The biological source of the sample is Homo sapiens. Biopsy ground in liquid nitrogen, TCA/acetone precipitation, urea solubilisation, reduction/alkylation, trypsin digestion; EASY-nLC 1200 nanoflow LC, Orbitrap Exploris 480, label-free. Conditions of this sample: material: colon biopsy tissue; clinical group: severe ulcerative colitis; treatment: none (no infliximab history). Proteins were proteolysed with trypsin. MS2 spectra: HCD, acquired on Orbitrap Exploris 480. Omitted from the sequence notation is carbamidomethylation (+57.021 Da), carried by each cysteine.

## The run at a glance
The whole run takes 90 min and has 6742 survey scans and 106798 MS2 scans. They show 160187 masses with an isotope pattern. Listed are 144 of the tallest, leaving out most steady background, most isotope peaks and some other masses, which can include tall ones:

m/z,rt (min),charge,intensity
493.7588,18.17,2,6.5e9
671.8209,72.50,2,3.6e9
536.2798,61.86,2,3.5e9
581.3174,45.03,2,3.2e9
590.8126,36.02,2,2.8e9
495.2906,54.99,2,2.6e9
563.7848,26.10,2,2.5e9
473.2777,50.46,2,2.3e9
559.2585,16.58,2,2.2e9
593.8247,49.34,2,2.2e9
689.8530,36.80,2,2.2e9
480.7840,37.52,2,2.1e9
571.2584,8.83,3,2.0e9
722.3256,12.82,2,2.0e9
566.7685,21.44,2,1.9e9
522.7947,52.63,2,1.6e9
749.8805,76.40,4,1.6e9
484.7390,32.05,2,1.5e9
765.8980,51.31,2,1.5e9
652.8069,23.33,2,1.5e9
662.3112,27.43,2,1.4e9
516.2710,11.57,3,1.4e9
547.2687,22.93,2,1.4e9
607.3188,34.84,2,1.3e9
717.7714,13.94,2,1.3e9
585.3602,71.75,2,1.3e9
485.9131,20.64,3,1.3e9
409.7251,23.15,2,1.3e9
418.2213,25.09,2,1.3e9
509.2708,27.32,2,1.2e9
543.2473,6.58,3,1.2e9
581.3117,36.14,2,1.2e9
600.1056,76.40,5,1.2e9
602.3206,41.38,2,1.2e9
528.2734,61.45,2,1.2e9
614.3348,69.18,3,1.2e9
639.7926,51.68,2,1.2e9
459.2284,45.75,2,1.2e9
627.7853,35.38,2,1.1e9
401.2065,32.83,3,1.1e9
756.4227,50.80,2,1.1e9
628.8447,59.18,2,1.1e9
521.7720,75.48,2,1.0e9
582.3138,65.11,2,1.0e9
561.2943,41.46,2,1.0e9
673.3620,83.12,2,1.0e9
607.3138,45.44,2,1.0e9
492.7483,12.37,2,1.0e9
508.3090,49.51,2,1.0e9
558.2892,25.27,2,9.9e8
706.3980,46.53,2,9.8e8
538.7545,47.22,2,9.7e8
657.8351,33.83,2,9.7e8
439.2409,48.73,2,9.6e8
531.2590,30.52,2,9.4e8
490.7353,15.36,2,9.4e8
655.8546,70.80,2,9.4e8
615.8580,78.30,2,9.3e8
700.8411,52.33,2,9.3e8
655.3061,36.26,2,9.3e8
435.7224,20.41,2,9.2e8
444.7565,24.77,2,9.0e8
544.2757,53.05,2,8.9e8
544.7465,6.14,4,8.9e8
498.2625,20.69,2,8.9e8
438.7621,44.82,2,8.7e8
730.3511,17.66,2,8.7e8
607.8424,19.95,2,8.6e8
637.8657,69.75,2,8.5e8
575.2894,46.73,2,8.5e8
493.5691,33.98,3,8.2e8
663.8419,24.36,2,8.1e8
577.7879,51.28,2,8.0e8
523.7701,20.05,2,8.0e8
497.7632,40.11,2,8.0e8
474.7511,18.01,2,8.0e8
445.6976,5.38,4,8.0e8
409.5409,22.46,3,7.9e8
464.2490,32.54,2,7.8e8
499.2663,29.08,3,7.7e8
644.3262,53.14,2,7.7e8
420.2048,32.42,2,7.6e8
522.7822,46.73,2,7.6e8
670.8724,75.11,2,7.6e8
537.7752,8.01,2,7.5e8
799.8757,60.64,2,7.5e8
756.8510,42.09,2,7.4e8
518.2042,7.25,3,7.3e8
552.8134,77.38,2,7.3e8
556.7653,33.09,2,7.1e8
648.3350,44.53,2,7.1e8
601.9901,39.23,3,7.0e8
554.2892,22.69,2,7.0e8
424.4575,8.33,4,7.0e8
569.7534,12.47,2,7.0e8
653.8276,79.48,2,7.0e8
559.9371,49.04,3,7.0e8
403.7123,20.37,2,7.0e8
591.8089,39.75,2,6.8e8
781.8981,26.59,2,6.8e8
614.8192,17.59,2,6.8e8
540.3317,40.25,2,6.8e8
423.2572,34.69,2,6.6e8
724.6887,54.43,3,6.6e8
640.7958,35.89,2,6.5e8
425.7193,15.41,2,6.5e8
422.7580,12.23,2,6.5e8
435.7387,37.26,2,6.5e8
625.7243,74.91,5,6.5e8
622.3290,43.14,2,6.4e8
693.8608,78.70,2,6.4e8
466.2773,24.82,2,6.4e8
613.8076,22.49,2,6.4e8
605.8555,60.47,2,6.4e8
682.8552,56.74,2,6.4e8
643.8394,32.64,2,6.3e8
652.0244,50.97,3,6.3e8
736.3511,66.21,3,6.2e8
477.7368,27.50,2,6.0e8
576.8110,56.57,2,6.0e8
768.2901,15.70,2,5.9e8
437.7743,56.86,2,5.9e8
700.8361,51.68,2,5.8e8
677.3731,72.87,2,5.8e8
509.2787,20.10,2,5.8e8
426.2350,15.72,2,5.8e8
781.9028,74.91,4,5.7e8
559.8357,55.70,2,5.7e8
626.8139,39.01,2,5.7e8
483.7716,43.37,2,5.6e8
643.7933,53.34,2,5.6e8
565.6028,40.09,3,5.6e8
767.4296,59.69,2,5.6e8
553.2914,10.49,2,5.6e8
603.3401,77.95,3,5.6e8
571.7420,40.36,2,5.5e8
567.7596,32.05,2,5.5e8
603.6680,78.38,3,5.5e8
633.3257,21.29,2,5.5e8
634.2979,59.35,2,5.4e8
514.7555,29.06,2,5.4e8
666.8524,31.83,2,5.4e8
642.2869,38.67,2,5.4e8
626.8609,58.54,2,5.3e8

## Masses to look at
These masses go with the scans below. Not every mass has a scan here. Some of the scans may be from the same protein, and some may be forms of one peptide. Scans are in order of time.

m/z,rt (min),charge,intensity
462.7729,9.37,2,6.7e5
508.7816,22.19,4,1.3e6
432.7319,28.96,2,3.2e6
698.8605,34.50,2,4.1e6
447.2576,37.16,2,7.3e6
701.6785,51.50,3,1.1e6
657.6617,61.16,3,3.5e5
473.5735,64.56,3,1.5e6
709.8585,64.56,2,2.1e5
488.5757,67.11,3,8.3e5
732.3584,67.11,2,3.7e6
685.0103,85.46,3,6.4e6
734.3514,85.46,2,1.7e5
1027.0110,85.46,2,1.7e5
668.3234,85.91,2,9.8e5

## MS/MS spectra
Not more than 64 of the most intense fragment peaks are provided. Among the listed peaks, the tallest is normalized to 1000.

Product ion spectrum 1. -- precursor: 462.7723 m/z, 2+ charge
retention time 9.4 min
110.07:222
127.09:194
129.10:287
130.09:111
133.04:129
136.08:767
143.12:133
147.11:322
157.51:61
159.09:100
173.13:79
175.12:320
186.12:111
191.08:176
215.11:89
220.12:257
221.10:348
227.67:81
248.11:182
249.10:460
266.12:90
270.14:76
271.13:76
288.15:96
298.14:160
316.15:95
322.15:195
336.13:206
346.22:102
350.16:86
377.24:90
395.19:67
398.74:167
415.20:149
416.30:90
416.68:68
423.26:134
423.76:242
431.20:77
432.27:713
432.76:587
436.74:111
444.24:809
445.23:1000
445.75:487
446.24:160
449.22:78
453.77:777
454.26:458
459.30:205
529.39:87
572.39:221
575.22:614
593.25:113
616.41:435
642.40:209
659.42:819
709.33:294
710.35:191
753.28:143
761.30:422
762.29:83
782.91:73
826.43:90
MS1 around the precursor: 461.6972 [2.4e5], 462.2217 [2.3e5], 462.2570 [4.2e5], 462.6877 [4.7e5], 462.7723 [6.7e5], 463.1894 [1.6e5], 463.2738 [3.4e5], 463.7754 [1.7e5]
Best match: QHSLLK(carb)R
Match confidence: good, 90%
From: Small ribosomal subunit protein uS19 (RPS15, P62841)
Peak identities: 110.07: Imm-H; 175.12: y1; 248.11: b2-H2O; 249.10: b2-NH3; 266.12: b2; 336.13: b3-NH3; 346.22: y2; 398.74: y6++; 449.22: b4-NH3; 453.77: precursor-H2O++; 454.26: precursor-NH3++; 459.30: y3; 572.39: y4; 642.40: y5-NH3; 659.42: y5

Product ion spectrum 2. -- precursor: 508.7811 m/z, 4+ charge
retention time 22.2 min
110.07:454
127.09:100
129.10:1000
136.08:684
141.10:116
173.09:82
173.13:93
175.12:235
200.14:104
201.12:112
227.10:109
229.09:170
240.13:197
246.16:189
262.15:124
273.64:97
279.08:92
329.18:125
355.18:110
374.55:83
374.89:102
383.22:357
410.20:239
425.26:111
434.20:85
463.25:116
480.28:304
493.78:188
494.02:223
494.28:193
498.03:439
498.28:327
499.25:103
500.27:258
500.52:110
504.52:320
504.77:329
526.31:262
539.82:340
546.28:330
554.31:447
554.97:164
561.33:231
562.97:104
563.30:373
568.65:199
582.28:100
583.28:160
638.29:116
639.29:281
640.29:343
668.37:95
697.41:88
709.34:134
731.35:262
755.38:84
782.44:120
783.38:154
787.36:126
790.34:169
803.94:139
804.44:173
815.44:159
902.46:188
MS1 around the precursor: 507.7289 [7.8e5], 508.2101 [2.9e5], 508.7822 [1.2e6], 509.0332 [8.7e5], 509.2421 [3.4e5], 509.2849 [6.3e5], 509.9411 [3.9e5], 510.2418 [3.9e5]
Best match: KEAPPMEKPEVVK(carb)THLR
Match confidence: good, 85%
From: Small ribosomal subunit protein uS19 (RPS15, P62841)
Peak identities: 110.07: Imm-H; 175.12: y1; 240.13: b2-H2O; 329.18: b3; 374.55: y9+++; 374.89: y9+++ 13C; 425.26: y3; 504.52: precursor-NH3++++; 504.77: precursor-NH3++++ 13C; 526.31: y4; 561.33: y9++; 568.65: y14+++; 697.41: y5; 803.94: y13++; 804.44: b14++

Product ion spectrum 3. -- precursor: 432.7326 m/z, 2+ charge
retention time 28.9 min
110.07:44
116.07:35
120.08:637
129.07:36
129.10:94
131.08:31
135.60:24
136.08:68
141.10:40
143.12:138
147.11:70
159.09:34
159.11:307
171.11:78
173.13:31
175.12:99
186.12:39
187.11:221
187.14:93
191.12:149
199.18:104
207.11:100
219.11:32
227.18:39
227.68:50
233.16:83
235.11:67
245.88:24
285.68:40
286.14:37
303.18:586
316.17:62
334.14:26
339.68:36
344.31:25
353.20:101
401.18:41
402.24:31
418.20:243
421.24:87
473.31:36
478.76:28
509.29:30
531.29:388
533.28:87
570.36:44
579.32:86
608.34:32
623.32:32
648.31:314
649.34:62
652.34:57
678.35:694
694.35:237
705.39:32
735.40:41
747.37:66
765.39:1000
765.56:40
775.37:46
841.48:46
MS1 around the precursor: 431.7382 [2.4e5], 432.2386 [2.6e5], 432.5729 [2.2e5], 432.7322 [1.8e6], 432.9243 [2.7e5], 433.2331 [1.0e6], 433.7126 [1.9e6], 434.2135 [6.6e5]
Best match: VADFGLSR
Match confidence: speculative, 30%
Next best: VADFK(carb)NK - speculative, 25%
More than one peptide fits the precursor and some of the fragments.
Peak identities (first sequence): 120.08: Imm-F; 143.12: a2; 171.11: b2; 175.12: y1; 286.14: b3; 334.14: internal ADF; 579.32: y5; 694.35: y6; 747.37: y7-H2O; 765.39: y7

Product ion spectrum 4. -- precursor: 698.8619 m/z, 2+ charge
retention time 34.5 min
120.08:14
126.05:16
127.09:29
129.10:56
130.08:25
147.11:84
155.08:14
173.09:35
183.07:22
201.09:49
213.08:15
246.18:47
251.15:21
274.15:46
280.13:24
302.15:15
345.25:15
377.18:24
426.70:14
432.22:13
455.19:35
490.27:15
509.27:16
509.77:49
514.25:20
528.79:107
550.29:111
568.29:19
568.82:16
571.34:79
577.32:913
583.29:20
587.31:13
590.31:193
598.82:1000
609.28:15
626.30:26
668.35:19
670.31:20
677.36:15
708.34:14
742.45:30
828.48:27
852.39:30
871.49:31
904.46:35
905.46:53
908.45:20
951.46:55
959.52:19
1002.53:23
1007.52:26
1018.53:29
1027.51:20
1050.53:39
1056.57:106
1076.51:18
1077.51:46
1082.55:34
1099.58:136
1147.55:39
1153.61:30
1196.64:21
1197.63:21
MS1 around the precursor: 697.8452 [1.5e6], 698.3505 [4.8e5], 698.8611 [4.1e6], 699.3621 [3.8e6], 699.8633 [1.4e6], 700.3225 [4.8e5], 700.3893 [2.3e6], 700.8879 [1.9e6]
Best match: EAPPMEK(carb)PEVVK
Match confidence: good, 90%
From: Small ribosomal subunit protein uS19 (RPS15, P62841)
Peak identities: 129.10: y1-H2O; 130.08: y1-NH3; 147.11: y1; 173.09: a2; 183.07: b2-H2O; 201.09: b2; 246.18: y2; 280.13: b3-H2O; 345.25: y3; 377.18: b4-H2O; 455.19: internal PPME; 550.29: y9++; 571.34: y5; 590.31: y10-NH3++; 598.82: y10++; 626.30: internal PPMEK(carb); 871.49: y7; 1002.53: y8; 1082.55: y9-NH3; 1099.58: y9; 1196.64: y10; 1197.63: y10 13C

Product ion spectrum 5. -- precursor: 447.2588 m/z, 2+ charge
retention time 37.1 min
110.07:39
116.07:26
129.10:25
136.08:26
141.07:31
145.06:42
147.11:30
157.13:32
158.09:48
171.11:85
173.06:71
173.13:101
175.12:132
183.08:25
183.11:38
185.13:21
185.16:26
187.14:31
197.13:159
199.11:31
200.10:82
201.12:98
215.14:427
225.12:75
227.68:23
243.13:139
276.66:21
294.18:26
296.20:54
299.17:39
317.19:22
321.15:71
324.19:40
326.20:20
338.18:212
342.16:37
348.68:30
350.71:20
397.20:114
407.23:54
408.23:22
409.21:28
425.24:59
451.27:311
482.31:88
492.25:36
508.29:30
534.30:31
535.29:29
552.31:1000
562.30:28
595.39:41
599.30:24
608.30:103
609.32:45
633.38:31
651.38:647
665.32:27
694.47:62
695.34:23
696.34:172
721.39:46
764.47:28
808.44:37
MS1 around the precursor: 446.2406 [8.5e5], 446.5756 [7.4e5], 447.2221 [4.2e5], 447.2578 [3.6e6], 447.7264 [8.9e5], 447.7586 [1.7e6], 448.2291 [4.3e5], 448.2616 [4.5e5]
Best match: ELVTLYR
Match confidence: firm, 99%
From: Pleckstrin homology domain-containing family O member 2 (PLEKHO2, Q8TD55)
Peak identities: 136.08: Imm-Y; 158.09: y1-NH3; 173.13: internal VT-CO; 175.12: y1; 183.11: internal VT-H2O; 201.12: internal VT; 215.14: a2; 225.12: b2-H2O; 243.13: b2; 276.66: y4++; 317.19: y5-H2O++; 321.15: y2-NH3; 324.19: b3-H2O; 326.20: y5++; 338.18: y2; 425.24: b4-H2O; 451.27: y3; 534.30: y4-H2O; 552.31: y4; 633.38: y5-H2O; 651.38: y5; 764.47: y6

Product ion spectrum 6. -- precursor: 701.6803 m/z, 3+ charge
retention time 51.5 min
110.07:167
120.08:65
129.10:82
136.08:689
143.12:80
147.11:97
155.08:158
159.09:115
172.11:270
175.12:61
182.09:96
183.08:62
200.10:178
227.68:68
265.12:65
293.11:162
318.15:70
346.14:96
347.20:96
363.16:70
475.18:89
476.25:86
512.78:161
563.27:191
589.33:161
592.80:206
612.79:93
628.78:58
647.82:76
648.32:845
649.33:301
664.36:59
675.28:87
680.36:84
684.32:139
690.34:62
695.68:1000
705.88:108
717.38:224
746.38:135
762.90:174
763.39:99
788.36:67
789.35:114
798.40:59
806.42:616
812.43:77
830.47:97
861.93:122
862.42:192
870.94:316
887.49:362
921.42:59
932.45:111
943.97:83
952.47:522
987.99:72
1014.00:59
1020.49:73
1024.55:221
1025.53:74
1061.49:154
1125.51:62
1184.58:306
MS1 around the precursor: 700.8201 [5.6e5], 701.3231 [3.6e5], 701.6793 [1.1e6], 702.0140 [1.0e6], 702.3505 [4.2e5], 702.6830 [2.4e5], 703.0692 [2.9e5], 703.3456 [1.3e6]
Best match: QAYESNLICHGLQLEATR
Match confidence: firm, 99%
From: Anoctamin-6 (ANO6, Q4KMQ2)
Peak identities: 110.07: Imm-H; 136.08: Imm-Y; 172.11: a2; 175.12: y1; 182.09: b2-H2O; 183.08: b2-NH3; 200.10: b2; 265.12: internal YE-CO; 293.11: internal YE; 346.14: b3-NH3; 347.20: y3; 363.16: b3; 475.18: b4-NH3; 476.25: y4; 512.78: y9++; 589.33: y5; 592.80: y10++; 628.78: b11-NH3++; 649.33: y11++; 675.28: b6-H2O; 695.68: precursor-H2O+++; 705.88: y12++; 717.38: y6; 762.90: y13++; 788.36: b7-H2O; 789.35: b7-NH3; 806.42: y14++; 830.47: y7; 861.93: y15-H2O++; 862.42: y15-NH3++; 870.94: y15++; 887.49: y8; 952.47: y16++; 987.99: y17++; 1024.55: y9; 1184.58: y10

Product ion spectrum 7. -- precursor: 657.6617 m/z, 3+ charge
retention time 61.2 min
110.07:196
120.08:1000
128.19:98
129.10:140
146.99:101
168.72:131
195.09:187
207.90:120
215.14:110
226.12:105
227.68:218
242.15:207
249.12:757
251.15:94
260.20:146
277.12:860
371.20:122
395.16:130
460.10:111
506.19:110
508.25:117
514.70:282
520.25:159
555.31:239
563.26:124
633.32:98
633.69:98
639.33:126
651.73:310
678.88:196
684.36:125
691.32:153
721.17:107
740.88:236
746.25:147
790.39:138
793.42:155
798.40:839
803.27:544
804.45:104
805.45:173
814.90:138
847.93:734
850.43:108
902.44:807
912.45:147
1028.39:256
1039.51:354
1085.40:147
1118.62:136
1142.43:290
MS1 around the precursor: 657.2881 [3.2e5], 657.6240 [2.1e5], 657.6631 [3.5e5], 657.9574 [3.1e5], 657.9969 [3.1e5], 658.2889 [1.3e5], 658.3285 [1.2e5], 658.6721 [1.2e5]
Best match: FEVN(deam)NTILHPEIVECR
Match confidence: fair, 80%
Next best: FEVNN(deam)TILHPEIVECR - speculative, 5%
The peaks do not settle the modification site.
From: Xaa-Pro dipeptidase (PEPD, P12955)
Peak identities (first sequence): 110.07: Imm-H; 120.08: Imm-F; 215.14: internal TI; 249.12: a2; 251.15: internal LH; 277.12: b2; 520.25: y8++; 563.26: y4; 740.88: y12++; 798.40: y13++; 847.93: y14++; 902.44: y7; 912.45: y15++; 1039.51: y8

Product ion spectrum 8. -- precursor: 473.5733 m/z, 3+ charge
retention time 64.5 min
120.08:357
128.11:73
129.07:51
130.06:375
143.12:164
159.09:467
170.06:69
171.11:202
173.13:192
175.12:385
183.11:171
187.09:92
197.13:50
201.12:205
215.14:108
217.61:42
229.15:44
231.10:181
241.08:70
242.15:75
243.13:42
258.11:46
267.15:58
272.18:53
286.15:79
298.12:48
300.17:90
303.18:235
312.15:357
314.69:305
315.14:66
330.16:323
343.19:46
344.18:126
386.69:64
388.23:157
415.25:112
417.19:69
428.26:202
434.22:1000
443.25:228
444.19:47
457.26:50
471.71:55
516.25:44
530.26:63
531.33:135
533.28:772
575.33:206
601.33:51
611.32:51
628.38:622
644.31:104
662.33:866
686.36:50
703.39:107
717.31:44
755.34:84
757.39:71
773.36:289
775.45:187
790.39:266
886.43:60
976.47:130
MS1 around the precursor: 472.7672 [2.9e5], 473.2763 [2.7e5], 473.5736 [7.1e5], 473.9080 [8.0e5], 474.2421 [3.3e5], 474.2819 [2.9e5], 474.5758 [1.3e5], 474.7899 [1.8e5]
Best match: VTEIWQEVMQR
Match confidence: firm, 99%
From: Extracellular superoxide dismutase [Cu-Zn] (SOD3, P08294)
Peak identities: 159.09: Imm-W; 173.13: a2; 175.12: y1; 183.11: b2-H2O; 201.12: b2; 215.14: internal EI-CO; 217.61: y3++; 231.10: internal TE; 243.13: internal EI; 258.11: internal QE; 267.15: y4++; 272.18: internal IW-CO; 286.15: y2-NH3; 300.17: internal IW; 303.18: y2; 312.15: b3-H2O; 315.14: internal WQ; 330.16: b3; 344.18: internal TEI; 386.69: y6-H2O++; 415.25: a4; 417.19: y3-NH3; 434.22: y3; 443.25: b4; 444.19: internal WQE; 516.25: y4-NH3; 530.26: internal TEIW; 533.28: y4; 611.32: b5-H2O; 644.31: y5-H2O; 662.33: y5; 757.39: b6; 773.36: y6-NH3; 790.39: y6; 886.43: b7; 976.47: y7

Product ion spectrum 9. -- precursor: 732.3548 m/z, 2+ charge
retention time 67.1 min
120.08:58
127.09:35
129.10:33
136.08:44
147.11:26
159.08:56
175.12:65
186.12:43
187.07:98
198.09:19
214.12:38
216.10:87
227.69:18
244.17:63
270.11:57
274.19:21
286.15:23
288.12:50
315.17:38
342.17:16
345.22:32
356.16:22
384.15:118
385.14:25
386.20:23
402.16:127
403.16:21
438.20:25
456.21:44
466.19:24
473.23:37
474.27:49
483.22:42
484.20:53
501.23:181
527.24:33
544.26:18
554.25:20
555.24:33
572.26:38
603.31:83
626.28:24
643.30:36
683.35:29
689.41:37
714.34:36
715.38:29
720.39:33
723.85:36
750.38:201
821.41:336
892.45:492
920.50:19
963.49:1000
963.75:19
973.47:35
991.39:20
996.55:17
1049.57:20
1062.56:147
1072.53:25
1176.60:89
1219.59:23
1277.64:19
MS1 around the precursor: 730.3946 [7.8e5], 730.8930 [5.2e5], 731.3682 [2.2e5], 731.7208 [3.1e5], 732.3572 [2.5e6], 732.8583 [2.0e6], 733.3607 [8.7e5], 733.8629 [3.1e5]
Best match: DATNVAAAFEEAVR
Match confidence: firm, 99%
From: Ras-related protein Rab-9A (RAB9A, P51151)
Peak identities: 120.08: Imm-F; 159.08: a2; 175.12: y1; 186.12: internal NV-CO; 187.07: b2; 198.09: internal TN-H2O; 214.12: internal NV; 216.10: internal TN; 270.11: b3-H2O; 274.19: y2; 288.12: b3; 315.17: internal TNV; 345.22: y3; 384.15: b4-H2O; 385.14: b4-NH3; 386.20: internal ATNV; 402.16: b4; 474.27: y4; 483.22: b5-H2O; 484.20: b5-NH3; 501.23: b5; 554.25: b6-H2O; 555.24: b6-NH3; 572.26: b6; 603.31: y5; 626.28: b7-NH3; 643.30: b7; 714.34: b8; 723.85: precursor-NH3++; 750.38: y6; 821.41: y7; 892.45: y8; 963.49: y9; 1062.56: y10; 1176.60: y11; 1277.64: y12

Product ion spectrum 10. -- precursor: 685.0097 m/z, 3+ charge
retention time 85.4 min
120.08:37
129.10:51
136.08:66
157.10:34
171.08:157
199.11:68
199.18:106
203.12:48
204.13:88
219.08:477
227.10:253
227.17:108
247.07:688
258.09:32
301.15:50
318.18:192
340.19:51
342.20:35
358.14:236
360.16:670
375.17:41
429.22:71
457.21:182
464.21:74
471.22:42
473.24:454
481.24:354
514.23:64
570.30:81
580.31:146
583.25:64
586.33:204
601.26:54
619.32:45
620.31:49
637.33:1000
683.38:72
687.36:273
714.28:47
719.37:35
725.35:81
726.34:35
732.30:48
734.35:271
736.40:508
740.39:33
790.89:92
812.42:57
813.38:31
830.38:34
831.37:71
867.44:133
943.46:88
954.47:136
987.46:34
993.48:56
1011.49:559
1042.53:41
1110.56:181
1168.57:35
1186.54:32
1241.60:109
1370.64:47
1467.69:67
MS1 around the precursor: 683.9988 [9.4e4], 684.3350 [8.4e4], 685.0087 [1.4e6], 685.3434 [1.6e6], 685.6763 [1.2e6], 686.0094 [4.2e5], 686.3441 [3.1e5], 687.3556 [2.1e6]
Best match: DMIILPEMVGSMVGVYNGK
Match confidence: firm, 99%
From: Small ribosomal subunit protein uS19 (RPS15, P62841)
Peak identities: 129.10: y1-H2O; 136.08: Imm-Y; 157.10: internal VG; 199.11: internal PE-CO; 199.18: internal II-CO; 204.13: y2; 219.08: a2; 227.10: internal PE; 227.17: internal II; 247.07: b2; 301.15: y3-NH3; 318.18: y3; 340.19: internal LPE; 358.14: internal PEM; 360.16: b3; 375.17: internal MVGS; 457.21: internal PEMV; 464.21: y4-NH3; 471.22: internal LPEM; 473.24: b4; 481.24: y4; 514.23: internal PEMVG; 580.31: y5; 586.33: b5; 601.26: internal PEMVGS; 620.31: y6-NH3; 637.33: y6; 683.38: b6; 719.37: y7-NH3; 725.35: y14-H2O++; 734.35: y14++; 736.40: y7; 790.89: y15++; 812.42: b7; 867.44: y8; 943.46: b8; 954.47: y9; 993.48: y10-H2O; 1011.49: y10; 1042.53: b9; 1110.56: y11; 1168.57: b11-H2O; 1241.60: y12; 1370.64: y13; 1467.69: y14

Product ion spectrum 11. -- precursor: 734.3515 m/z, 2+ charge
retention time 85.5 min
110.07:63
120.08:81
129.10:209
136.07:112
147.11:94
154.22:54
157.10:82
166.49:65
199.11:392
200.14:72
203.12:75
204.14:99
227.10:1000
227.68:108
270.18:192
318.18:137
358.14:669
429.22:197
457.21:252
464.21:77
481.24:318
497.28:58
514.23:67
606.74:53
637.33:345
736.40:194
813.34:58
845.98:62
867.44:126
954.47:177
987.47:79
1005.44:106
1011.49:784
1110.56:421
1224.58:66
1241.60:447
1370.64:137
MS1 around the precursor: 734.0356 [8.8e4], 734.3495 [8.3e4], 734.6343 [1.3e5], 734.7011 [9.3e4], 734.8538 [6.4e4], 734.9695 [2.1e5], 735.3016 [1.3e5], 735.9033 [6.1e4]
Against scan 10, the neutral mass is about 585.32 Da lighter. The two peak together, so the shorter may have broken off the longer in the ion source. Recurring here: scan 10's y6, y7, y8, y9, y10, y11, y12 and y13. Moved by the same mass: scan 10's b7 to 227.10 (b2 here), b8 to 358.14 (b3 here), b9 to 457.21 (b4 here).
Best match: PEMVGSMVGVYNGK
Match confidence: firm, 99%
From: Small ribosomal subunit protein uS19 (RPS15, P62841)
Peak identities: 129.10: y1-H2O; 136.07: Imm-Y; 147.11: y1; 157.10: internal VG; 199.11: a2; 204.14: y2; 227.10: b2; 318.18: y3; 358.14: b3; 429.22: a4; 457.21: b4; 464.21: y4-NH3; 481.24: y4; 514.23: b5; 637.33: y6; 736.40: y7; 867.44: y8; 954.47: y9; 987.47: b10; 1011.49: y10; 1110.56: y11; 1224.58: y12-NH3; 1241.60: y12; 1370.64: y13

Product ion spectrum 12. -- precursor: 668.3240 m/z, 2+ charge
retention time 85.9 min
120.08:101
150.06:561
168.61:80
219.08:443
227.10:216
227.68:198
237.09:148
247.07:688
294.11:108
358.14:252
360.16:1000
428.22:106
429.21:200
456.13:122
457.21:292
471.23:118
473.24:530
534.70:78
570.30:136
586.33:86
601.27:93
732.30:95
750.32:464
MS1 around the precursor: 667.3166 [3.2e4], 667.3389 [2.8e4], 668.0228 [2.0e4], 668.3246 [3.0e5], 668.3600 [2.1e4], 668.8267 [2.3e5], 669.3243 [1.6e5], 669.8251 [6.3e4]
Compared with scan 10, this peptide measures about 717.37 Da lighter. Recurring here: that scan's b2, b3, b4 and b5. Shifted by that mass: scan 10's y9 to 237.09 (y2 here), y10 to 294.11 (y3 here), y14 to 750.32 (y7 here).
Best match: DMIILPEMVGSM
Match confidence: firm, 99%
From: Small ribosomal subunit protein uS19 (RPS15, P62841)
Peak identities: 150.06: y1; 219.08: a2; 227.10: internal PE; 237.09: y2; 247.07: b2; 294.11: y3; 358.14: internal PEM; 360.16: b3; 457.21: internal PEMV; 473.24: b4; 586.33: b5; 732.30: y7-H2O; 750.32: y7

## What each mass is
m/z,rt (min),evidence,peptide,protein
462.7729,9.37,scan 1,QHSLLK(carb)R,RPS15
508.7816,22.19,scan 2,KEAPPMEKPEVVK(carb)THLR,RPS15
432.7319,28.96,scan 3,VADFGLSR (only a guess),-
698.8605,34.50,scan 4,EAPPMEK(carb)PEVVK,RPS15
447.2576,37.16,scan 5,ELVTLYR,PLEKHO2
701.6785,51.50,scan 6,QAYESNLICHGLQLEATR,ANO6
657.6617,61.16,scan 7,FEVN(deam)NTILHPEIVECR (site uncertain),PEPD
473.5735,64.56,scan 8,VTEIWQEVMQR,SOD3
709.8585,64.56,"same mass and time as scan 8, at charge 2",VTEIWQEVMQR,SOD3
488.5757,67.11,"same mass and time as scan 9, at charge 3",DATNVAAAFEEAVR,RAB9A
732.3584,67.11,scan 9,DATNVAAAFEEAVR,RAB9A
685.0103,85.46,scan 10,DMIILPEMVGSMVGVYNGK,RPS15
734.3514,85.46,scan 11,PEMVGSMVGVYNGK,RPS15
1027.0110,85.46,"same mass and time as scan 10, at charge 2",DMIILPEMVGSMVGVYNGK,RPS15
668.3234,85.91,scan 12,DMIILPEMVGSM,RPS15

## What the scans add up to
- Scans 1, 2, 4, 10, 11 and 12: 6 peptides of Small ribosomal subunit protein uS19 (RPS15, P62841). These scans cover residues 53-59 and 65-100 of its 145 residues.